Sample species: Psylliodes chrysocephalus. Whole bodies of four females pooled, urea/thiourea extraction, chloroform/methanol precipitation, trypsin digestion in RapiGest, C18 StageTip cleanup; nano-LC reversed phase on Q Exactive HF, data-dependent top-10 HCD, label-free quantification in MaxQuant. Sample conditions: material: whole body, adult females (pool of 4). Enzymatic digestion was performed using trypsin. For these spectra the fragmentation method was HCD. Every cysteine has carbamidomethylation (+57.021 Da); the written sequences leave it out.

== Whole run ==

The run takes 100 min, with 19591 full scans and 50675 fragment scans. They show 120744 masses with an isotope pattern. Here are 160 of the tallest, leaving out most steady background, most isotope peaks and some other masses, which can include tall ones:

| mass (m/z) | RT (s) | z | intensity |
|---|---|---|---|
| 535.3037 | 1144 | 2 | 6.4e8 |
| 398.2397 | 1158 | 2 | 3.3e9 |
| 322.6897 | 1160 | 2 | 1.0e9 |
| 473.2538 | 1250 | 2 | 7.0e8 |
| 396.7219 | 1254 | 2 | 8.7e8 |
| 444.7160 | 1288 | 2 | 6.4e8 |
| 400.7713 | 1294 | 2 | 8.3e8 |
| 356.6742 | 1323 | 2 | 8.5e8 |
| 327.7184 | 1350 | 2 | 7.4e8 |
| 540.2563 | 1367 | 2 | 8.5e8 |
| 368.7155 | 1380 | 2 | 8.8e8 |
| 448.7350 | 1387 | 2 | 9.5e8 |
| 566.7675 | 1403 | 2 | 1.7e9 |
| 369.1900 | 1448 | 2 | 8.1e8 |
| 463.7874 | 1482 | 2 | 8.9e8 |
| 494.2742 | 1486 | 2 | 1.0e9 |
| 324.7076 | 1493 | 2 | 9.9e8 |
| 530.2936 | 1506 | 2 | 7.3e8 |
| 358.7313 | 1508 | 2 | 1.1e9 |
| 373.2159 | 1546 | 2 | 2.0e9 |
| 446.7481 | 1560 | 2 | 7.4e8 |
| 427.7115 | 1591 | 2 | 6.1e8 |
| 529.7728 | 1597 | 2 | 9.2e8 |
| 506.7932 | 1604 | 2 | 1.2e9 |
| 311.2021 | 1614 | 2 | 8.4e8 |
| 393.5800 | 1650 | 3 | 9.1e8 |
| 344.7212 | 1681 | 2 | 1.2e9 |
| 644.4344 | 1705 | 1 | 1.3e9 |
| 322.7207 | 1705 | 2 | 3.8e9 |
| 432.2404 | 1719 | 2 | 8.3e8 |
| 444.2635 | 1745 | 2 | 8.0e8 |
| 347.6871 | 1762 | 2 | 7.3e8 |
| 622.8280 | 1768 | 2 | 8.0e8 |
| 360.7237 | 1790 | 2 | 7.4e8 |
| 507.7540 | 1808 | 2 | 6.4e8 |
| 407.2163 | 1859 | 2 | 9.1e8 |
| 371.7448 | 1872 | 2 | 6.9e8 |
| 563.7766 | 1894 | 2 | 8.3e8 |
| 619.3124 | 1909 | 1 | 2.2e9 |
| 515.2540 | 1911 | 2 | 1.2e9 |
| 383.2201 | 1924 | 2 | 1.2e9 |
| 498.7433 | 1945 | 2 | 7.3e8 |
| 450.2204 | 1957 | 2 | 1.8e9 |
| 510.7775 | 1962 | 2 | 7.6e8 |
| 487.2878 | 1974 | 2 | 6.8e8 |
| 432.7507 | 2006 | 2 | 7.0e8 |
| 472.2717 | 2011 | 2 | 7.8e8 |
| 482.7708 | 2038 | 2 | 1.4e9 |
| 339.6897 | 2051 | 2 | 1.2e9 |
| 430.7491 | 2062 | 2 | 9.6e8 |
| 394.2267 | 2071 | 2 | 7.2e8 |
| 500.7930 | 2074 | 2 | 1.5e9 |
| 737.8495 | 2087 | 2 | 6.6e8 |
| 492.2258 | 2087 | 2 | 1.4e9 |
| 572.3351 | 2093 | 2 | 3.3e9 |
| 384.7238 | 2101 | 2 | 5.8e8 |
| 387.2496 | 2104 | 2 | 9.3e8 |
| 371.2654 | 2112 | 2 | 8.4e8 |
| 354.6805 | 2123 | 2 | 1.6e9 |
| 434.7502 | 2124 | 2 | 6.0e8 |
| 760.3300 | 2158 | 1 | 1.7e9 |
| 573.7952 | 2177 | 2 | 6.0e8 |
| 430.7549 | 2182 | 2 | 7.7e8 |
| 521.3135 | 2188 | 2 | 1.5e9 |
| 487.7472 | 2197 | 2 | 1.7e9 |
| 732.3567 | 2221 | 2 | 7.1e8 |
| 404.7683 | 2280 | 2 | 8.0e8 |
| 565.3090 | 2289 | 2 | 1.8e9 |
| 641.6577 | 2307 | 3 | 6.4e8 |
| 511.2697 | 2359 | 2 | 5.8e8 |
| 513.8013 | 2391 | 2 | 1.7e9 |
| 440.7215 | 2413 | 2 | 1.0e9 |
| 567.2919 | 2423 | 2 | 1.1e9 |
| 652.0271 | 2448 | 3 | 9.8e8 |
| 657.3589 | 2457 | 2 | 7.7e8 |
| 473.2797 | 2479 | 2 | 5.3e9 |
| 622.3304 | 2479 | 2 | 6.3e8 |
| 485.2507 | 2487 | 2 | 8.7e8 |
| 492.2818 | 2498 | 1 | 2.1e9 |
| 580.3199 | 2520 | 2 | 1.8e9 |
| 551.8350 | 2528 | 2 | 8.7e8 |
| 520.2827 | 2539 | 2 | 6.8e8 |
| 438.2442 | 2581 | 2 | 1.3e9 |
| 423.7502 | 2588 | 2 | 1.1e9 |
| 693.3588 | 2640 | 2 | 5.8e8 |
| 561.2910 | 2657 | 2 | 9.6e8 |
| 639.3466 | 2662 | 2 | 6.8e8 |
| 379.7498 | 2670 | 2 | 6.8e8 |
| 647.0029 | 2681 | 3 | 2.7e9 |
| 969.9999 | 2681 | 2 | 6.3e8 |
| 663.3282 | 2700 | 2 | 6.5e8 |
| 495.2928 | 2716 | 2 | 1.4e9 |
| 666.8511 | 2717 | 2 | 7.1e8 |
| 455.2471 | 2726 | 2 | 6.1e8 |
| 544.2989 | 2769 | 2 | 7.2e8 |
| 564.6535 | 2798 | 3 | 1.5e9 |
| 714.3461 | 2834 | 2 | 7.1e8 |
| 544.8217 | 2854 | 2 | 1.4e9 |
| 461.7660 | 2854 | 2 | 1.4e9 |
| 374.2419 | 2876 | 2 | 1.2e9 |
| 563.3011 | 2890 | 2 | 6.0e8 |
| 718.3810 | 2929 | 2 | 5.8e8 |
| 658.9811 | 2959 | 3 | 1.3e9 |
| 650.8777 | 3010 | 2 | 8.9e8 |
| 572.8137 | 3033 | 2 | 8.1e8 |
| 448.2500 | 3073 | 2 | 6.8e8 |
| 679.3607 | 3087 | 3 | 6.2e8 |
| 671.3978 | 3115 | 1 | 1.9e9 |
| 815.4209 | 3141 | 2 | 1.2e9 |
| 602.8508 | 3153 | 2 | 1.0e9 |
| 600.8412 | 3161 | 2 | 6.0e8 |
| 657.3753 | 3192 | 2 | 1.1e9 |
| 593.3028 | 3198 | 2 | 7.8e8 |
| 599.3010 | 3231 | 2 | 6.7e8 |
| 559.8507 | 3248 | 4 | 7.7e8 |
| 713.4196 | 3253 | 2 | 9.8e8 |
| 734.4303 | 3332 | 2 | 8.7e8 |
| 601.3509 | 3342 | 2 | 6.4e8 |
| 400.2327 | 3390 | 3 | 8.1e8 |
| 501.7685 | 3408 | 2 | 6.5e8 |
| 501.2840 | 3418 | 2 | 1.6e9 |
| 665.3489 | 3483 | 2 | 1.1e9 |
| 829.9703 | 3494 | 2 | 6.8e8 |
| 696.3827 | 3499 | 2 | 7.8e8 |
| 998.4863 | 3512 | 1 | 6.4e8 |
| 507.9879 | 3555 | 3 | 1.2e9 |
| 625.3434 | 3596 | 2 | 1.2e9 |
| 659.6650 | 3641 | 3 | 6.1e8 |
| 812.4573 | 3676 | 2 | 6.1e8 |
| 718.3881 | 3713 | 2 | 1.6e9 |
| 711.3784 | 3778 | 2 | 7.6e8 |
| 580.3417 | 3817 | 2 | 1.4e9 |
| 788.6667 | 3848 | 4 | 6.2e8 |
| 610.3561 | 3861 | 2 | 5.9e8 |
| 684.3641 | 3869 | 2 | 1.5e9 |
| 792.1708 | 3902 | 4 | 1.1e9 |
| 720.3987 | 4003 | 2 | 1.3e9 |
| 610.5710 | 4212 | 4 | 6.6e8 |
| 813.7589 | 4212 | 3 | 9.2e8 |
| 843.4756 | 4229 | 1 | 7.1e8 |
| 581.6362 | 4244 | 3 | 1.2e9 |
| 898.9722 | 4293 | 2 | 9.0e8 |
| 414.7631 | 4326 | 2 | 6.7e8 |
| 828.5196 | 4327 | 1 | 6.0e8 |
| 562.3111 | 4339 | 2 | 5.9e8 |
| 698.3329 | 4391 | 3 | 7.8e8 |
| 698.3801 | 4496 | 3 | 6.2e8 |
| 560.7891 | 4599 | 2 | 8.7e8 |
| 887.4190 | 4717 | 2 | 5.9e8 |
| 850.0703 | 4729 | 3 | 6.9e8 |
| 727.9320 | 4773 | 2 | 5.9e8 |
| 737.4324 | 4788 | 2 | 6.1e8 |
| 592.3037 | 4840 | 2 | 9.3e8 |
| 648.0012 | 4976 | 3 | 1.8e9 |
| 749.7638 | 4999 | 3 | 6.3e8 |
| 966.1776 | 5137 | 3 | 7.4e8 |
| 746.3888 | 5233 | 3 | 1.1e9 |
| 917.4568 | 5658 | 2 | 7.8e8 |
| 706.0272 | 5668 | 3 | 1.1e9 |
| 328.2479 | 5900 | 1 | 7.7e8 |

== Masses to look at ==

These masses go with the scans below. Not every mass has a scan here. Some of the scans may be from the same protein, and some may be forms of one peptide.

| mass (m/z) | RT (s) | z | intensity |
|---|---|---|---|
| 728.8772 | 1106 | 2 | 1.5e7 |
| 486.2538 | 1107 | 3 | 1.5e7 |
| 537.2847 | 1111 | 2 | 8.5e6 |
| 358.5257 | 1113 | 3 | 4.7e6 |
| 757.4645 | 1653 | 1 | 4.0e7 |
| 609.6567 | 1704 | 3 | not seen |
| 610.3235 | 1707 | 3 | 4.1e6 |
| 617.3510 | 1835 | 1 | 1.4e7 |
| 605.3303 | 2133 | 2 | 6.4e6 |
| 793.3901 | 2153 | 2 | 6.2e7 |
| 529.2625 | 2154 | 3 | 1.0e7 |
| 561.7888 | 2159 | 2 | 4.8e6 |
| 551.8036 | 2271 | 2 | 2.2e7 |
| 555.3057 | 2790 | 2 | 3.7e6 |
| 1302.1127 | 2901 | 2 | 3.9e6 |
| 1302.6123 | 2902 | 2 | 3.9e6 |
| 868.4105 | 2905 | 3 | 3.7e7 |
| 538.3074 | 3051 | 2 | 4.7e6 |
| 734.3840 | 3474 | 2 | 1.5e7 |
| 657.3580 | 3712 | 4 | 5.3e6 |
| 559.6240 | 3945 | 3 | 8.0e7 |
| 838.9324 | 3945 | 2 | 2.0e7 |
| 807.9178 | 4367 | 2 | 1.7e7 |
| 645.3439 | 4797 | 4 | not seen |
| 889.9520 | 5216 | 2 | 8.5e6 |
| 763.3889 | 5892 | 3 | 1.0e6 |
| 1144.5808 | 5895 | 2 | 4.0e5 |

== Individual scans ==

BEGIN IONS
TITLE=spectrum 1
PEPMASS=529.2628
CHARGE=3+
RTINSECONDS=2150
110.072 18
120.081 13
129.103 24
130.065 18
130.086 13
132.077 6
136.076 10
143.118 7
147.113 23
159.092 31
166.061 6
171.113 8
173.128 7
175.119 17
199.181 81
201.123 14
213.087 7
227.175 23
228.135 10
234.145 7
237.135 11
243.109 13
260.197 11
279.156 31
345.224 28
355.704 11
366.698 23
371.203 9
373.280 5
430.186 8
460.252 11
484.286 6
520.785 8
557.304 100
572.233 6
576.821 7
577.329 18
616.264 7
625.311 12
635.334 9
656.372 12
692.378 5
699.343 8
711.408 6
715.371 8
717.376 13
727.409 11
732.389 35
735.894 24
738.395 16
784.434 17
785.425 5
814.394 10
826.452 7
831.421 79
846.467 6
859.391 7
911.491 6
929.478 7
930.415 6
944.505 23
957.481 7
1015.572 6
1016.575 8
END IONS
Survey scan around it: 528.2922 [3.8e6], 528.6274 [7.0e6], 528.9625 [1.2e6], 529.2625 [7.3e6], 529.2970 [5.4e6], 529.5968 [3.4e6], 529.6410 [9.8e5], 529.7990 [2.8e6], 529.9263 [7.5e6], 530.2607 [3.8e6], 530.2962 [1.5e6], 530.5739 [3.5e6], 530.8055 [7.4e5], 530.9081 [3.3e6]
Candidate sequences:
  NQSTGQWGAVPDVAR (prob. 99%)
Identified fragments:
159.092	immonium W
175.119	y1
228.135	internal-GAV
243.109	b2
279.156	y5(2+)
345.224	y3
460.252	y4
557.304	y5
616.264	b6
656.372	y6
727.409	y7
784.434	y8
930.415	b9

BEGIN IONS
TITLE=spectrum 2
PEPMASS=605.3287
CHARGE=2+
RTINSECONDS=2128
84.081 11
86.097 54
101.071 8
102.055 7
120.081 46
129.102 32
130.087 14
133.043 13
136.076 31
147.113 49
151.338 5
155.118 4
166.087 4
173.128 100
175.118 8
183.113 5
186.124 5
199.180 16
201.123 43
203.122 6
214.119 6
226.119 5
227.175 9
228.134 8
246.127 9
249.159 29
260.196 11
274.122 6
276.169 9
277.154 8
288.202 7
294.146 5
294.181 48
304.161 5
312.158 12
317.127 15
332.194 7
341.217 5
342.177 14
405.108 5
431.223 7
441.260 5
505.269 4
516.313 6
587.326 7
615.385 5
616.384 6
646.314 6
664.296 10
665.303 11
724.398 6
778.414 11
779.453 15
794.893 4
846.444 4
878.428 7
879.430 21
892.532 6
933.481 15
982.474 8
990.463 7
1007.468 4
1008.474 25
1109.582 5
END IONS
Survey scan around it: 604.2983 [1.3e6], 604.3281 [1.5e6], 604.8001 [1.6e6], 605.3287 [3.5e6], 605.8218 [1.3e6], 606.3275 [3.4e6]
Candidate sequences: none found

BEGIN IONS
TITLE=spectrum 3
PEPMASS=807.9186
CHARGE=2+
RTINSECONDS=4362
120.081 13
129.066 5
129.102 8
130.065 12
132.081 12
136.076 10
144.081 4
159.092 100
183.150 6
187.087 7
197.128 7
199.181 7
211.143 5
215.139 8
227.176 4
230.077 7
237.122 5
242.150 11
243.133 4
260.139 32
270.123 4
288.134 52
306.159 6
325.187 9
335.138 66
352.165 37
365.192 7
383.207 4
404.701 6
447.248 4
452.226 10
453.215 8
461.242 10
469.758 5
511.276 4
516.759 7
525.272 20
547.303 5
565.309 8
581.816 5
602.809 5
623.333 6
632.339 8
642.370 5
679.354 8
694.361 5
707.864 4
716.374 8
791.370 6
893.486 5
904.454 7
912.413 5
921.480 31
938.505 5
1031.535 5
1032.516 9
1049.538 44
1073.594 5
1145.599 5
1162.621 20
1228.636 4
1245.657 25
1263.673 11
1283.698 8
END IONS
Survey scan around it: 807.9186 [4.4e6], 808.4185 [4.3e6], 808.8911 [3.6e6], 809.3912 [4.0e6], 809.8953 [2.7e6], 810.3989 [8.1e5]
Candidate sequences:
  LNHSLNELQITWF (prob. 99%)
Identified fragments:
120.081	immonium F
159.092	immonium W
197.128	internal-IT-18
215.139	internal-IT
242.150	internal-LQ
243.133	internal-EL
260.139	internal-TW-28
270.123	internal-TW-18
288.134	internal-TW
352.165	y2
365.192	b3
404.701	b7(2+)
452.226	b4
453.215	y3
461.242	b8(2+)
516.759	b9-17(2+)
525.272	b9(2+)
547.303	b5-18
565.309	b5
581.816	b10(2+)
623.333	b11-18(2+)
632.339	b11(2+)
679.354	b6
694.361	y5
716.374	b12-18(2+)
791.370	b7-17
893.486	a8
904.454	b8-17
921.480	b8
1031.535	b9-18
1032.516	b9-17
1049.538	b9
1145.599	b10-17
1162.621	b10
1245.657	b11-18
1263.673	b11

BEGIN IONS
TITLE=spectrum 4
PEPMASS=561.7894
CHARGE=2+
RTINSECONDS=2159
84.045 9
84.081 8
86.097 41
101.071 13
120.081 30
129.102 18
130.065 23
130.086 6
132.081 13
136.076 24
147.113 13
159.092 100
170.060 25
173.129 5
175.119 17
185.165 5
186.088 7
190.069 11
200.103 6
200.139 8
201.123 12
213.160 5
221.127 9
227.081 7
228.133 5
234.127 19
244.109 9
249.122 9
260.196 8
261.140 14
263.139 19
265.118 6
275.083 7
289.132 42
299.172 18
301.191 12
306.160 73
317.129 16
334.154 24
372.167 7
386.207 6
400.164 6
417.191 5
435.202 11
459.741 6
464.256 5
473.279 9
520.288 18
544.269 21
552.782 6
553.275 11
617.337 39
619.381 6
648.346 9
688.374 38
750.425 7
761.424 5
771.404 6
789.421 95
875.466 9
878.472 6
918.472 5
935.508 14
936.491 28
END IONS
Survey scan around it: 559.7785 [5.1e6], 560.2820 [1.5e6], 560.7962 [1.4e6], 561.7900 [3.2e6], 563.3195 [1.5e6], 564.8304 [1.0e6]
Candidate sequences:
  WFTAGSALNR (prob. 99%)
Identified fragments:
86.097	immonium L/I
120.081	immonium F
159.092	immonium W
175.119	y1
200.139	internal-LN-28
221.127	internal-FT-28
228.133	internal-LN
249.122	internal-FT
299.172	internal-ALN
306.160	a2
334.154	b2
386.207	y8-18(2+)
417.191	b3-18
435.202	b3
459.741	y9-18(2+)
473.279	y4
552.782	precursor-18(2+)
553.275	precursor-17(2+)
617.337	y6
688.374	y7
771.404	y8-18
789.421	y8
918.472	y9-18
936.491	y9

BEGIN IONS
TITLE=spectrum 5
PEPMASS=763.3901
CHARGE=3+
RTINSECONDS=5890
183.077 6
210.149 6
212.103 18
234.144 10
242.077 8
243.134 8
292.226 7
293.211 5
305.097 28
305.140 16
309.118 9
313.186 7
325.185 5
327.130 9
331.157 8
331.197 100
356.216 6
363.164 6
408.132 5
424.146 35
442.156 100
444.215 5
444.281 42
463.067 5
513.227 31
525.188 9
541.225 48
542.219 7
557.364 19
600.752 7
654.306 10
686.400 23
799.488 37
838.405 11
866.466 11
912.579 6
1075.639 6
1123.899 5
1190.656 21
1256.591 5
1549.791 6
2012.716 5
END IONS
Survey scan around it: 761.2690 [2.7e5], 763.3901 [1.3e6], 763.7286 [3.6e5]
Candidate sequences:
  (pyro)-QAGSDVLEDSIDYLLELLPSK (prob. 99%)
Identified fragments:
183.077	b2
212.103	a3
234.144	y2
243.134	internal-LE
309.118	b4-18
313.186	y3-18
327.130	b4
331.197	y3
356.216	internal-LLE
424.146	b5-18
442.156	b5
444.281	y4
513.227	a6
541.225	b6
557.364	y5
654.306	b7
686.400	y6
799.488	y7
912.579	y8
1075.639	y9
1190.656	y10

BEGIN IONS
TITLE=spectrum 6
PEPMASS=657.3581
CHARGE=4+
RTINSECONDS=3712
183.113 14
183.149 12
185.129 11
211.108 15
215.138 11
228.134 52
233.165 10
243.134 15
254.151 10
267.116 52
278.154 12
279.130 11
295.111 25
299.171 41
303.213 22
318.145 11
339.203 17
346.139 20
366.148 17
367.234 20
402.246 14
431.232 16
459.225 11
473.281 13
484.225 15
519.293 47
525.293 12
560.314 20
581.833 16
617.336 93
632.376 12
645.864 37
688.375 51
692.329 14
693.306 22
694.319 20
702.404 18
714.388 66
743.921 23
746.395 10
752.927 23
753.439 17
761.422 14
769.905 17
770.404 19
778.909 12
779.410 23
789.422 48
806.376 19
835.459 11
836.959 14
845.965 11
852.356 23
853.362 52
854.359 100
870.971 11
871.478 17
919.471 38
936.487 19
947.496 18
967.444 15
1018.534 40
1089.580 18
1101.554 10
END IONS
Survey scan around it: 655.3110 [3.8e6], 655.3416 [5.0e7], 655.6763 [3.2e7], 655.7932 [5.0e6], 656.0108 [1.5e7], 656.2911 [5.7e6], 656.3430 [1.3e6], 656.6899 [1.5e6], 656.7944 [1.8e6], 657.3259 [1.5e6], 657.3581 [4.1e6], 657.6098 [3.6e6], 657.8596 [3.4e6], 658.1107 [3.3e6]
Against scan 4, the neutral mass is about 1503.84 Da heavier. Shared peaks include scan 4's y4, y6, y7, y8 and y9.
Candidate sequences:
  IKLNHSLNELQITWFTAGSALNR (prob. 99%)
Identified fragments:
299.171	internal-ALN
402.246	y3
473.281	y4
525.293	b9(2+)
560.314	y5
581.833	b10(2+)
617.336	y6
645.864	b11(2+)
688.375	y7
702.404	b12(2+)
743.921	b13-18(2+)
752.927	b13(2+)
789.422	y8
836.959	b14-18(2+)
845.965	b14(2+)
919.471	y9-17
936.487	y9

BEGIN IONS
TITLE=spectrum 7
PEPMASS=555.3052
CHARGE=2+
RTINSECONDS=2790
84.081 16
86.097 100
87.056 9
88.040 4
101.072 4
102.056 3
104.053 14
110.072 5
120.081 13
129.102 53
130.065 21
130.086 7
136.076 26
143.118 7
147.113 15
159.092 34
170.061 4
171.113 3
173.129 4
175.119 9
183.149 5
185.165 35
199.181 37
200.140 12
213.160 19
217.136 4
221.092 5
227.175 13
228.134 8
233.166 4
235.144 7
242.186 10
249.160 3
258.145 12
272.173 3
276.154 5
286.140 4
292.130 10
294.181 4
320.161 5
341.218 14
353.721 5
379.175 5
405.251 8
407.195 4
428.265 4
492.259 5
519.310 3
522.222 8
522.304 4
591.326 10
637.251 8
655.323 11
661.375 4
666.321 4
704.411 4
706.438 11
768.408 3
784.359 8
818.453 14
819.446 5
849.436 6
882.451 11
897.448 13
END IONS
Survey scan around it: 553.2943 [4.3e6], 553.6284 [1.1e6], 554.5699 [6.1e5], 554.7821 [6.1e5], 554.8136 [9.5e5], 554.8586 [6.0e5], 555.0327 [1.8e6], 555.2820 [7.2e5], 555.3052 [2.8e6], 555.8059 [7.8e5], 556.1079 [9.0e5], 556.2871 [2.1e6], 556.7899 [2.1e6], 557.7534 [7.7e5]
Candidate sequences:
  IVIFNNDFK (prob. 95%)
Identified fragments:
84.081	immonium K-17
86.097	immonium L/I
87.056	immonium N
88.040	immonium D
120.081	immonium F
129.102	y1-18
130.086	y1-17
147.113	y1
185.165	a2
213.160	b2
294.181	y2
784.359	y6
897.448	y7

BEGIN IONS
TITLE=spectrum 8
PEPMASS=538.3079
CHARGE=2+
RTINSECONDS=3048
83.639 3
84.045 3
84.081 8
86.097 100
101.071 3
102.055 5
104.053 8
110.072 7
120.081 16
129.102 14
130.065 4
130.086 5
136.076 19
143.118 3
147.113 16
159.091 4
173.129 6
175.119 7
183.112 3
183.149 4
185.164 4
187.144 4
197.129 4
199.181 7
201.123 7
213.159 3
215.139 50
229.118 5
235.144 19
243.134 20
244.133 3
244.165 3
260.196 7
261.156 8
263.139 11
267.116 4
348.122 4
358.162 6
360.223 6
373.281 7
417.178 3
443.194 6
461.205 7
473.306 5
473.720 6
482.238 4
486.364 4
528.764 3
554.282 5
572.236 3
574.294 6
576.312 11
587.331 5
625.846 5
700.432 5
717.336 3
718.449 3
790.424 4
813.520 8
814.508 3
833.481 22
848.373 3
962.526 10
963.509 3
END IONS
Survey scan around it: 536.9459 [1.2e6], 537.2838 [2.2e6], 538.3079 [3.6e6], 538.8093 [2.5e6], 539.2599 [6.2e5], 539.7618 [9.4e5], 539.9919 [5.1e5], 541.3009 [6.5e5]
Candidate sequences:
  LEDMTILIK (prob. 99%)
Identified fragments:
84.045	immonium E-18
84.081	immonium K-17
86.097	immonium L/I
102.055	immonium E
104.053	immonium M
129.102	y1-18
130.086	y1-17
147.113	y1
215.139	a2
243.134	b2
260.196	y2
348.122	internal-DMT
358.162	b3
373.281	y3
461.205	internal-DMTI
486.364	y4
572.236	b5-18
718.449	y6
833.481	y7
962.526	y8

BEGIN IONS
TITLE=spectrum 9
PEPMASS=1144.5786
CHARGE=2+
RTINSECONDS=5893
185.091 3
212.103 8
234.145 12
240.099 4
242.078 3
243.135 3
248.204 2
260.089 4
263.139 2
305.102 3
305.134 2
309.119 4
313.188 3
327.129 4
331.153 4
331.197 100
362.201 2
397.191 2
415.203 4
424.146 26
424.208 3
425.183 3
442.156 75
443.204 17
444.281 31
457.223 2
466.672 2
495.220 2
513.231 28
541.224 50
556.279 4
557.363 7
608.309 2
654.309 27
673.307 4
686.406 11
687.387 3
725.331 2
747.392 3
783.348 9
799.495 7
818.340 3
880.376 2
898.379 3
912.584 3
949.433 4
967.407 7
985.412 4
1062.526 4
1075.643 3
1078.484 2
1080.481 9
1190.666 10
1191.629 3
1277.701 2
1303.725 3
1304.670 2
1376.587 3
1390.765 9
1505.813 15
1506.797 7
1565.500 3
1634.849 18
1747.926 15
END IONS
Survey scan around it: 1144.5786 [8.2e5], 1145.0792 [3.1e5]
The same neutral mass as scan 5, at another charge and at about the same time. The peaks in common include that scan's y3, y4, y5, y6, y7, y8, y9 and y10.
Candidate sequences:
  (pyro)-QAGSDVLEDSIDYLLELLPSK (prob. 99%)
Identified fragments:
185.091	internal-PS
212.103	a3
234.145	y2
240.099	b3
242.078	internal-GSD-18
243.135	internal-LE
260.089	internal-GSD
309.119	b4-18
313.188	y3-18
327.129	b4
331.197	y3
424.146	b5-18
442.156	b5
444.281	y4
513.231	a6
541.224	b6
557.363	y5
654.309	b7
686.406	y6
687.387	y12-17(2+)
783.348	b8
799.495	y7
880.376	b9-18
898.379	b9
912.584	y8
967.407	b10-18
985.412	b10
1075.643	y9
1080.481	b11-18
1190.666	y10
1376.587	b13
1390.765	y12
1505.813	y13
1634.849	y14
1747.926	y15

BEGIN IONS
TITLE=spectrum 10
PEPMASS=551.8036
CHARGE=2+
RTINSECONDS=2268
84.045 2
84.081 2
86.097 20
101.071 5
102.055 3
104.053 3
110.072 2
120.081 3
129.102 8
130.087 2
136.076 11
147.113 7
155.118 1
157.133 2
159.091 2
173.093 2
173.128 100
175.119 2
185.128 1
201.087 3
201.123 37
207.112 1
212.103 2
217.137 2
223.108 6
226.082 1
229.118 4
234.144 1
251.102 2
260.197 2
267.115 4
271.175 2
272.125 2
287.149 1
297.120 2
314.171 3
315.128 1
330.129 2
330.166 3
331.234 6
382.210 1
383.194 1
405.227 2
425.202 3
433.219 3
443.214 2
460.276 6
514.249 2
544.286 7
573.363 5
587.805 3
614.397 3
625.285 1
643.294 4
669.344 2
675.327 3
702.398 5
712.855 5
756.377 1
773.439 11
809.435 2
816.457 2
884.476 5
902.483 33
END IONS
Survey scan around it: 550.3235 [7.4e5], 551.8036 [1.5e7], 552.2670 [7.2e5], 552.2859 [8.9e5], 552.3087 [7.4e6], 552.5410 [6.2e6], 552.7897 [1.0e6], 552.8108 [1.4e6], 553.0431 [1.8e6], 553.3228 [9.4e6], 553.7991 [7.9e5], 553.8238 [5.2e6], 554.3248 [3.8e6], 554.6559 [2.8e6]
Candidate sequences:
  TVEAEIEALK (prob. 99%)
Identified fragments:
84.045	immonium E-18
84.081	immonium K-17
86.097	immonium L/I
102.055	immonium E
129.102	y1-18
130.087	y1-17
147.113	y1
157.133	internal-AL-28
173.093	internal-EA-28
173.128	a2
185.128	internal-AL
201.087	internal-EA
201.123	b2
229.118	internal-VE
260.197	y2
314.171	internal-AEI
330.129	internal-EAE
330.166	b3
331.234	y3
383.194	b4-18
443.214	internal-EAEI
460.276	y4
573.363	y5
702.398	y6
773.439	y7
884.476	y8-18
902.483	y8

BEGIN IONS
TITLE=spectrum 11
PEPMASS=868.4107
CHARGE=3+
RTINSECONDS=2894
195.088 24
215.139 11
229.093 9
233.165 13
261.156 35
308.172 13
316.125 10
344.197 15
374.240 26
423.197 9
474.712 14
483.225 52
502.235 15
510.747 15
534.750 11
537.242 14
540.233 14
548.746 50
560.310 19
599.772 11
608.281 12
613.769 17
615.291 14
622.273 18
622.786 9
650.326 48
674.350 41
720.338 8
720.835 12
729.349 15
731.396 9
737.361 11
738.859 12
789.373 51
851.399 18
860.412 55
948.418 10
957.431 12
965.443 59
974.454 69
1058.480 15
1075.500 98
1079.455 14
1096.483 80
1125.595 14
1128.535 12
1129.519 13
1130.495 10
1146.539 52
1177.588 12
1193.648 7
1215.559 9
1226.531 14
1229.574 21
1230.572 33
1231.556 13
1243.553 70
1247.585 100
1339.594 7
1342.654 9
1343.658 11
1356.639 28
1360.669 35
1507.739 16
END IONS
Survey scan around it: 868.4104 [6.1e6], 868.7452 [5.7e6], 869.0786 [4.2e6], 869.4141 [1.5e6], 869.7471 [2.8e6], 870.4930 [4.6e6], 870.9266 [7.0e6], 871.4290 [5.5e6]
Candidate sequences:
  GHLDNISNNMFITATNADNGELNK (prob. 99%)
Identified fragments:
195.088	b2
215.139	internal-IT
229.093	internal-NN
261.156	y2
308.172	b3
316.125	internal-SNN
374.240	y3
423.197	b4
474.712	b9-17(2+)
483.225	b9(2+)
537.242	b5
540.233	b10-17(2+)
548.746	b10(2+)
613.769	b11-17(2+)
615.291	y12-18(2+)
650.326	b6
674.350	y6
720.338	b7-17
720.835	b13-17(2+)
729.349	b13(2+)
737.361	b7
789.373	y7
851.399	b8
860.412	y8
948.418	b9-17
957.431	y9-17
965.443	b9
974.454	y9
1058.480	y10-17
1075.500	y10
1079.455	b10-17
1096.483	b10
1128.535	y11-18
1129.519	y11-17
1146.539	y11
1215.559	a11
1226.531	b11-17
1229.574	y12-18
1243.553	b11
1247.585	y12
1342.654	y13-18
1343.658	y13-18 13C
1356.639	b12
1360.669	y13
1507.739	y14

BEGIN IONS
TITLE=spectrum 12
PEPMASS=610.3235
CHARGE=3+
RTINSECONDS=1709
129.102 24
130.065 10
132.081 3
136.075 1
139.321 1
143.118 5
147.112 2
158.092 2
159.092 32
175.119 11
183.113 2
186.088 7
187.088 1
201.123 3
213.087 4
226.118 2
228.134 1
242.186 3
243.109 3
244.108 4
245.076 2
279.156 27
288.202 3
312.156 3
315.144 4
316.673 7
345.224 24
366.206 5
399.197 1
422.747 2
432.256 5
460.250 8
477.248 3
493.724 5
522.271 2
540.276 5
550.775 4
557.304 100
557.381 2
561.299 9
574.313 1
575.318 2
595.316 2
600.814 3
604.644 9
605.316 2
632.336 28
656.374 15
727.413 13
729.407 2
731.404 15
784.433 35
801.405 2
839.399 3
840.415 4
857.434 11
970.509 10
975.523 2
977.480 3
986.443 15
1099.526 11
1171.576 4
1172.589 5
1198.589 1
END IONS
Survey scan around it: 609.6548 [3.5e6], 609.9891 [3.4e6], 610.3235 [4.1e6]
Candidate sequences:
  IKNQSTGQWGAVPDVAR isolated at M+2 (prob. 99%)
Identified fragments:
158.092	y1-17
159.092	immonium W
175.119	y1
186.088	internal-GQ
213.087	internal-PD
228.134	internal-GAV
242.186	b2
243.109	internal-NQ
244.108	internal-WG
279.156	y5(2+)
312.156	internal-VPD
315.144	internal-QW
345.224	y3
460.250	y4
477.248	y9-17(2+)
522.271	b9(2+)
540.276	y5-17
550.775	b10(2+)
557.304	y5
656.374	y6
727.413	y7
784.433	y8
840.415	b8-17
970.509	y9
1171.576	b11
1172.589	b11 13C

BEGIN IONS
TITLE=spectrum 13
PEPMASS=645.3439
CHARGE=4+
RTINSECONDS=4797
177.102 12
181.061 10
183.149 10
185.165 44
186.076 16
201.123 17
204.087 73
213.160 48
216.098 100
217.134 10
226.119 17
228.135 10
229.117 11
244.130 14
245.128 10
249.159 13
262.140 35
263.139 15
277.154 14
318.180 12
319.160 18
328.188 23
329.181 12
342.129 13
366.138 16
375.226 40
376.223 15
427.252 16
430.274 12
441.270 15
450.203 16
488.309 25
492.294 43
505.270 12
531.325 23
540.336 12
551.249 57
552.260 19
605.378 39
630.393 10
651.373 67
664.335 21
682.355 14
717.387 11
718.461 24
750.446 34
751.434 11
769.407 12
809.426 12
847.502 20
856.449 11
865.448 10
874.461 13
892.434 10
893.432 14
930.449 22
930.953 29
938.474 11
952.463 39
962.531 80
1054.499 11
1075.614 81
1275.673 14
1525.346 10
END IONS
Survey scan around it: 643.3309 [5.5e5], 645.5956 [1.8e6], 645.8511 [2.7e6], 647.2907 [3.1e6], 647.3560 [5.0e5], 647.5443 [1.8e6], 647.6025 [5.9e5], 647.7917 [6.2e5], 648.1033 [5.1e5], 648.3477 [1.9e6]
Candidate sequences:
  VLVDLYEEVDKPEDALVYIIDK (prob. 99%)
Identified fragments:
185.165	a2
213.160	b2
244.130	y2-18
262.140	y2
328.188	internal-LVD
342.129	internal-PED
375.226	y3
376.223	internal-LVY
427.252	b4
441.270	internal-LVDL
488.309	y4
540.336	b5
651.373	y5
750.446	y6
809.426	y14(2+)
865.448	y15-17(2+)
938.474	y16(2+)
1275.673	y11

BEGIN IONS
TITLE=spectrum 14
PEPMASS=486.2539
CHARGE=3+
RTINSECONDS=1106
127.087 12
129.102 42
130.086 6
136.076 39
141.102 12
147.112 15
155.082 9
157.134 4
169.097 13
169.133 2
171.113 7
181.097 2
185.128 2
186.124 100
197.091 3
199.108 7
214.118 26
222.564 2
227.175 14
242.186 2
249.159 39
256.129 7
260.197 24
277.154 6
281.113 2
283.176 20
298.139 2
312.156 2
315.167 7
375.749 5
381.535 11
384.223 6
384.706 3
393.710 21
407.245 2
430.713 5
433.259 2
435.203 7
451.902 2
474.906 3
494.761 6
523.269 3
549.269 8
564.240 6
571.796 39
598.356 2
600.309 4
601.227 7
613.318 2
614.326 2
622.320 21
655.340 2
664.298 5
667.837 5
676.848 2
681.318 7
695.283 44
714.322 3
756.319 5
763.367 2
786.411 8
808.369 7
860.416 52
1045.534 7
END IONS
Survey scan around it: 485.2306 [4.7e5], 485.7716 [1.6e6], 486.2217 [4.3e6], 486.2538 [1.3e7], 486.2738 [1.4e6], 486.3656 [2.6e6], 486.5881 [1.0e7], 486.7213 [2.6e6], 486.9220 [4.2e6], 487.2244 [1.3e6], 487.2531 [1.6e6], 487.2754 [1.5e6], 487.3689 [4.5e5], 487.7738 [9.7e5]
Candidate sequences:
  NVTPGKPVDCEIK (prob. 99%)
Identified fragments:
127.087	internal-PG-28
129.102	y1-18
130.086	y1-17
147.112	y1
155.082	internal-PG
171.113	internal-TP-28
181.097	internal-TP-18
186.124	a2
197.091	b2-17
199.108	internal-TP
214.118	b2
242.186	y2-18
256.129	internal-TPG
260.197	y2
283.176	internal-PGK
298.139	b3-17
312.156	internal-PVD
315.167	b3
381.535	y10(3+)
384.223	internal-TPGK
430.713	y7(2+)
494.761	y8(2+)
523.269	y9(2+)
549.269	y4
571.796	y10(2+)
601.227	internal-PVDCE
613.318	y11-18(2+)
622.320	y11(2+)
664.298	y5
763.367	y6
860.416	y7
1045.534	y9

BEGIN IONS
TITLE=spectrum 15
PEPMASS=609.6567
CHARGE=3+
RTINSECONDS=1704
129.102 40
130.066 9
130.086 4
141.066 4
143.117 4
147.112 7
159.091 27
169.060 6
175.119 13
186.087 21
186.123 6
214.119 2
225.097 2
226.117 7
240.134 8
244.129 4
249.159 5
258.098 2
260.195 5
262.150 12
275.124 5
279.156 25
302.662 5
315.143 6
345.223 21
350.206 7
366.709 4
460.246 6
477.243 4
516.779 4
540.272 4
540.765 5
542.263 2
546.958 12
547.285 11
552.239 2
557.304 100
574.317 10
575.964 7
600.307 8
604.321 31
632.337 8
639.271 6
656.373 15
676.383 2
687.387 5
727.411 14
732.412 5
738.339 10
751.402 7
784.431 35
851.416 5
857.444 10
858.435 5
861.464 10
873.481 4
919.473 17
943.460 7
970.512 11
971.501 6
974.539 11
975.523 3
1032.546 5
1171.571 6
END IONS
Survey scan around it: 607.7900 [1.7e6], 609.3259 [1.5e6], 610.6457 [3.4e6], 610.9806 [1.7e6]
Relative to scan 1, this peptide measures about 241.18 Da heavier. Recurring here: scan 1's y1, y3, y4, y5, y5(2+), y6, y7 and y8. Shifted by that mass: that scan's b6 to 857.444 (b8 here), b9 to 1171.571 (b11 here).
Candidate sequences:
  IKNQSTGQWGAVPDVAR (prob. 99%)
Identified fragments:
159.091	immonium W
175.119	y1
186.087	internal-GQ
279.156	y5(2+)
315.143	internal-QW
345.223	y3
460.246	y4
477.243	y9-17(2+)
540.272	y5-17
542.263	b10-17(2+)
557.304	y5
656.373	y6
727.411	y7
784.431	y8
857.444	b8
970.512	y9
1171.571	b11

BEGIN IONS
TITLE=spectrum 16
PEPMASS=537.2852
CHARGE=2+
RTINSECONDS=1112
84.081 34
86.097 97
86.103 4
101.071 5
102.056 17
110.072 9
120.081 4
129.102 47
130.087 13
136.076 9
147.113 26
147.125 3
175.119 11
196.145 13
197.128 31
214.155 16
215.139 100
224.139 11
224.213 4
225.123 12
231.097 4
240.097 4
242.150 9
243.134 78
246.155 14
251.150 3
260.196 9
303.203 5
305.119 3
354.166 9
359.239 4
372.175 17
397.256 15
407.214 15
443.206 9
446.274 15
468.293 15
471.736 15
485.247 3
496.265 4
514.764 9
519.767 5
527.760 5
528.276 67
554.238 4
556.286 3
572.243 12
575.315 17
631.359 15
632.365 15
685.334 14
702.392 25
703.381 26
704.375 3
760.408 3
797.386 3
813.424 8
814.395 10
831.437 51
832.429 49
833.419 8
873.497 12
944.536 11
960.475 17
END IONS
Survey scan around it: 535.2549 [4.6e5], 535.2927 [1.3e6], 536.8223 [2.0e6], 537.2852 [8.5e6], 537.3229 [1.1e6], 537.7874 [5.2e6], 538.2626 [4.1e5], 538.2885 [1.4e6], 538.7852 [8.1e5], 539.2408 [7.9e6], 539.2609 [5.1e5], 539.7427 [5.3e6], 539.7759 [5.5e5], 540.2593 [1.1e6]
Candidate sequences:
  LEEAYAHIK (prob. 99%)
Identified fragments:
84.081	immonium K-17
86.097	immonium L/I
102.056	immonium E
110.072	immonium H
129.102	y1-18
130.087	y1-17
136.076	immonium Y
147.113	y1
215.139	a2
225.123	b2-18
243.134	b2
251.150	internal-HI
260.196	y2
354.166	b3-18
372.175	b3
397.256	y3
407.214	y7-18(2+)
443.206	internal-AYAH
468.293	y4
471.736	y8-18(2+)
485.247	internal-YAHI
528.276	precursor-18(2+)
631.359	y5
702.392	y6
813.424	y7-18
831.437	y7
960.475	y8

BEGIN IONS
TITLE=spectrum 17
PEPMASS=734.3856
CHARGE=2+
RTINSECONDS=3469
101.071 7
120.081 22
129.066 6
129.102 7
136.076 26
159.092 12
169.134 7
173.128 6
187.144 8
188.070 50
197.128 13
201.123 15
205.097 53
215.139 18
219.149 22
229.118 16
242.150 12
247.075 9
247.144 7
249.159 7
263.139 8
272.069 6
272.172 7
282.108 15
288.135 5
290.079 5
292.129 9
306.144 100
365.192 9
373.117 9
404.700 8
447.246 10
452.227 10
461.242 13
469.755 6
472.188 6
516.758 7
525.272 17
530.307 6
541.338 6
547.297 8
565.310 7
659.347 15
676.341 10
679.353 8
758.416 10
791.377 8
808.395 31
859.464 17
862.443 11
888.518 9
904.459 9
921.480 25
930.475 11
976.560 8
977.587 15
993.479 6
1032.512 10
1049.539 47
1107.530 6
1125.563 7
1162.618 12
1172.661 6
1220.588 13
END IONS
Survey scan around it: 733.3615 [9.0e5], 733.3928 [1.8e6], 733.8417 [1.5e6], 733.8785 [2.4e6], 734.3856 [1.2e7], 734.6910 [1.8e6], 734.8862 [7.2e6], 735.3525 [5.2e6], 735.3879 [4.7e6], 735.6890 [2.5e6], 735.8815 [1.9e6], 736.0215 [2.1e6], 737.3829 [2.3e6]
Relative to scan 3, the neutral mass is about 147.07 Da lighter. Shared peaks include that scan's b5, b6, b7(2+), b8, b8(2+), b9, b9(2+) and b10. Shifted by that mass: that scan's y2 to 205.097 (y1 here), y3 to 306.144 (y2 here).
Candidate sequences:
  LNHSLNELQITW (prob. 99%)
Identified fragments:
101.071	immonium Q
159.092	immonium W
173.128	internal-SL-28
187.144	internal-IT-28
197.128	internal-IT-18
201.123	internal-SL
205.097	y1
215.139	internal-IT
242.150	internal-LQ
288.135	y2-18
306.144	y2
365.192	b3
404.700	b7(2+)
452.227	b4
461.242	b8(2+)
516.758	b9-17(2+)
525.272	b9(2+)
565.310	b5
679.353	b6
808.395	b7
904.459	b8-17
921.480	b8
1032.512	b9-17
1049.539	b9
1162.618	b10

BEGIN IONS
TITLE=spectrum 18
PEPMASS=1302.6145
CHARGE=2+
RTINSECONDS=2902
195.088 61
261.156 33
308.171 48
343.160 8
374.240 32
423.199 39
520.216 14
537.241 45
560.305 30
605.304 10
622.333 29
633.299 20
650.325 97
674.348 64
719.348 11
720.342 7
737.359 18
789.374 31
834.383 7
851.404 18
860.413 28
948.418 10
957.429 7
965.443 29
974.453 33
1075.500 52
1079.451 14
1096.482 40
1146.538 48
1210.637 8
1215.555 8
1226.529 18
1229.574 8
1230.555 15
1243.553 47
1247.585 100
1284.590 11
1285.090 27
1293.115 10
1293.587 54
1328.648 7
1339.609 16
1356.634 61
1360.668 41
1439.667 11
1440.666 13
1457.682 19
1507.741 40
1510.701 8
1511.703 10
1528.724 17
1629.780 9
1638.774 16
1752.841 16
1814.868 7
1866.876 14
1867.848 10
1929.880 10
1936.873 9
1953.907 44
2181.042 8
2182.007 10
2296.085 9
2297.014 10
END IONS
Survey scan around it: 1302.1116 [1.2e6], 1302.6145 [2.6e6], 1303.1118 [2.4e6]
Candidate sequences:
  GHLDNISNNMFITATNADNGELNK isolated at M+1 (prob. 99%)
Identified fragments:
195.088	b2
261.156	y2
308.171	b3
343.160	internal-LDN
374.240	y3
423.199	b4
520.216	b5-17
537.241	b5
560.305	y5
622.333	a6
633.299	b6-17
650.325	b6
674.348	y6
719.348	b7-18
737.359	b7
789.374	y7
834.383	b8-17
851.404	b8
860.413	y8
948.418	b9-17
957.429	y9-17
965.443	b9
974.453	y9
1075.500	y10
1079.451	b10-17
1096.482	b10
1146.538	y11
1215.555	a11
1226.529	b11-17
1229.574	y12-18
1230.555	y12-17
1243.553	b11
1247.585	y12
1293.115	precursor-18(2+)
1293.587	precursor-17(2+)
1328.648	a12
1339.609	b12-17
1356.634	b12
1360.668	y13
1439.667	b13-18
1440.666	b13-17
1457.682	b13
1507.741	y14
1510.701	b14-18
1511.703	b14-17
1528.724	b14
1629.780	b15
1638.774	y15
1752.841	y16
1814.868	b17
1866.876	y17
1929.880	b18
1936.873	y18-17
1953.907	y18
2181.042	y20

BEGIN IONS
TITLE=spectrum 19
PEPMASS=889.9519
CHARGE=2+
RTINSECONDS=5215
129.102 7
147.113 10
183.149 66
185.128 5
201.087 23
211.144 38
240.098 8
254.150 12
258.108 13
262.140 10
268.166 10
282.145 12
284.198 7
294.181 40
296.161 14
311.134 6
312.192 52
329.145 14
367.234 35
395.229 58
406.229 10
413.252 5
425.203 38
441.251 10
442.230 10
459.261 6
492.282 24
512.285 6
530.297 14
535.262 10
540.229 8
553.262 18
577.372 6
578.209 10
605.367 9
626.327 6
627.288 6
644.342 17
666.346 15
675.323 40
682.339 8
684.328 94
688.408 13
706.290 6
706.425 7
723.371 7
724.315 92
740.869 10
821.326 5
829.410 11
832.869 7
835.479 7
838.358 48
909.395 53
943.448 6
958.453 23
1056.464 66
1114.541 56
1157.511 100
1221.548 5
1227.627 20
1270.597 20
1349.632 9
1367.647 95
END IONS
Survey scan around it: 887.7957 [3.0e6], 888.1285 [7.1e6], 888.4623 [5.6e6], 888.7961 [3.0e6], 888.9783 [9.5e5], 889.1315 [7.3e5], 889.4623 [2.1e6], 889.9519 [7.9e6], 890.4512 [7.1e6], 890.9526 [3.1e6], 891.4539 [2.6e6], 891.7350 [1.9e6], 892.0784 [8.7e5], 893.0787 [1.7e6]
Candidate sequences:
  QGILPLTFANPSDYDK (prob. 99%)
Identified fragments:
129.102	y1-18
147.113	y1
183.149	internal-LP-28
211.144	internal-LP
262.140	y2
282.145	b3-17
284.198	internal-GIL
294.181	internal-PLT-18
312.192	internal-PLT
395.229	b4-17
425.203	y3
459.261	internal-PLTF
492.282	b5-17
530.297	internal-PLTFA
540.229	y4
578.209	internal-PSDYD
605.367	b6-17
627.288	y11-17(2+)
644.342	internal-PLTFAN
675.323	y12-18(2+)
684.328	y12(2+)
724.315	y6
740.869	y13(2+)
821.326	y7-17
838.358	y7
909.395	y8
1056.464	y9
1157.511	y10
1270.597	y11
1349.632	y12-18
1367.647	y12

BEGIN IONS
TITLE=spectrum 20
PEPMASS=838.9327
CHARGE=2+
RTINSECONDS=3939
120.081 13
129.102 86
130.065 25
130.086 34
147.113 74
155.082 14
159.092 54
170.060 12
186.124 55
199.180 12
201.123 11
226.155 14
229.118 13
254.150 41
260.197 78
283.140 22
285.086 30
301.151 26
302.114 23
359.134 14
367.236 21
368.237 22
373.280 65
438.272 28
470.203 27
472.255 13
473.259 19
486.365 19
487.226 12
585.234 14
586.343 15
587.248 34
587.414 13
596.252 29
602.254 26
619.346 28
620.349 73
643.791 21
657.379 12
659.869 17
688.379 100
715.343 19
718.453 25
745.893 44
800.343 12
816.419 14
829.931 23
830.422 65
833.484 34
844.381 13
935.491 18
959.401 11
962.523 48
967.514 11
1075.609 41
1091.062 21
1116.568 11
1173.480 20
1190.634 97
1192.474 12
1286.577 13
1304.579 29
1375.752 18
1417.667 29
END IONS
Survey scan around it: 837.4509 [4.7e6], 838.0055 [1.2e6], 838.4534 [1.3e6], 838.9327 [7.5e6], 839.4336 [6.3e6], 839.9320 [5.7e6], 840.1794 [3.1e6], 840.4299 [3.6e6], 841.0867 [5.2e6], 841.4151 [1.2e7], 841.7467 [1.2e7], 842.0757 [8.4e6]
Against scan 8, this peptide measures about 601.25 Da heavier. The peaks in common include that scan's y1, y2, y3, y4, y6, y7 and y8. Shifted by that mass: that scan's b2 to 844.381 (b7 here), b3 to 959.401 (b8 here).
Candidate sequences:
  WDGKDLEDMTILIK (prob. 99%)
Identified fragments:
129.102	y1-18
130.086	y1-17
147.113	y1
159.092	immonium W
186.124	internal-GK
201.123	internal-DL-28
229.118	internal-DL
260.197	y2
301.151	internal-DGK
302.114	b2
359.134	b3
373.280	y3
470.203	b4-17
486.365	y4
487.226	b4
585.234	b5-17
587.248	b10-18(2+)
587.414	y5
596.252	b10(2+)
602.254	b5
643.791	b11-18(2+)
659.869	y11(2+)
688.379	y12(2+)
715.343	b6
718.453	y6
745.893	y13(2+)
829.931	precursor-18(2+)
830.422	precursor-17(2+)
833.484	y7
844.381	b7
959.401	b8
962.523	y8
1075.609	y9
1173.480	b10-18
1190.634	y10
1286.577	b11-18
1304.579	b11
1375.752	y12
1417.667	b12

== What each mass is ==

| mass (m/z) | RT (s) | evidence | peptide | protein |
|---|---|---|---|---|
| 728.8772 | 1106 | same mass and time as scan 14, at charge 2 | NVTPGKPVDCEIK | Aconitate hydratase, mitochondrial (A0A9P0GMS2) |
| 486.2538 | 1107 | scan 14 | NVTPGKPVDCEIK | Aconitate hydratase, mitochondrial (A0A9P0GMS2) |
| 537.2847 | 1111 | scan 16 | LEEAYAHIK | c-Myc-binding protein (A0A9P0D822) |
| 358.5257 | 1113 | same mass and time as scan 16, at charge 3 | LEEAYAHIK | c-Myc-binding protein (A0A9P0D822) |
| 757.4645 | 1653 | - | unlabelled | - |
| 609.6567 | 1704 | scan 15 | IKNQSTGQWGAVPDVAR | Aconitate hydratase, mitochondrial (A0A9P0GMS2) |
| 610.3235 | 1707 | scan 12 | IKNQSTGQWGAVPDVAR isolated at M+2 | Aconitate hydratase, mitochondrial (A0A9P0GMS2) |
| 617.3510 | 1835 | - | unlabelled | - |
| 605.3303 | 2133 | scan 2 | unlabelled | - |
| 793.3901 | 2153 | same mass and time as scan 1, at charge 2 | NQSTGQWGAVPDVAR | Aconitate hydratase, mitochondrial (A0A9P0GMS2) |
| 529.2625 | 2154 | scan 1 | NQSTGQWGAVPDVAR | Aconitate hydratase, mitochondrial (A0A9P0GMS2) |
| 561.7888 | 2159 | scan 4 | WFTAGSALNR | Aconitate hydratase, mitochondrial (A0A9P0GMS2) |
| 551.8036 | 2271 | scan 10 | TVEAEIEALK | c-Myc-binding protein (A0A9P0D822) |
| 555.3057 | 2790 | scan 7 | IVIFNNDFK | Carboxypeptidase Q (A0A9P0DAK0) |
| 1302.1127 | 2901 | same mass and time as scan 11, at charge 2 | GHLDNISNNMFITATNADNGELNK | Aconitate hydratase, mitochondrial (A0A9P0GMS2) |
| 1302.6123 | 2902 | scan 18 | GHLDNISNNMFITATNADNGELNK isolated at M+1 | Aconitate hydratase, mitochondrial (A0A9P0GMS2) |
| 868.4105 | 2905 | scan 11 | GHLDNISNNMFITATNADNGELNK | Aconitate hydratase, mitochondrial (A0A9P0GMS2) |
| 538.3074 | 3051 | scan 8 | LEDMTILIK | Aconitate hydratase, mitochondrial (A0A9P0GMS2) |
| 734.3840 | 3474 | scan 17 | LNHSLNELQITW | Aconitate hydratase, mitochondrial (A0A9P0GMS2) |
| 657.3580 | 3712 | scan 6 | IKLNHSLNELQITWFTAGSALNR | Aconitate hydratase, mitochondrial (A0A9P0GMS2) |
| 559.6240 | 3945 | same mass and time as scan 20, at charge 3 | WDGKDLEDMTILIK | Aconitate hydratase, mitochondrial (A0A9P0GMS2) |
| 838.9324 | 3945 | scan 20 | WDGKDLEDMTILIK | Aconitate hydratase, mitochondrial (A0A9P0GMS2) |
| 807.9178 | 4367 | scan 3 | LNHSLNELQITWF | Aconitate hydratase, mitochondrial (A0A9P0GMS2) |
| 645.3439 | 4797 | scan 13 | VLVDLYEEVDKPEDALVYIIDK | c-Myc-binding protein (A0A9P0D822) |
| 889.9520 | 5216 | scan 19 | QGILPLTFANPSDYDK | Aconitate hydratase, mitochondrial (A0A9P0GMS2) |
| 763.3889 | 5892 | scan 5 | (pyro)-QAGSDVLEDSIDYLLELLPSK | Carboxypeptidase Q (A0A9P0DAK0) |
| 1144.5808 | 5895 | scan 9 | (pyro)-QAGSDVLEDSIDYLLELLPSK | Carboxypeptidase Q (A0A9P0DAK0) |

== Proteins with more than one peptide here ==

- Scans 1, 3, 4, 6, 8, 11, 12, 14, 15, 17, 18, 19 and 20: 11 peptides of Aconitate hydratase, mitochondrial (PSYICH_LOCUS15597, A0A9P0GMS2). These scans cover residues 580-593, 614-654, 708-723, 737-749 and 758-780 of its 786 residues.
- Scans 5, 7 and 9: 2 peptides of Carboxypeptidase Q (PSYICH_LOCUS13854, A0A9P0DAK0). These scans cover residues 70-90 and 164-172 of its 496 residues.
- Scans 10, 13 and 16: 3 peptides of c-Myc-binding protein (PSYICH_LOCUS14790, A0A9P0D822). These scans cover residues 33-54 and 71-89 of its 133 residues.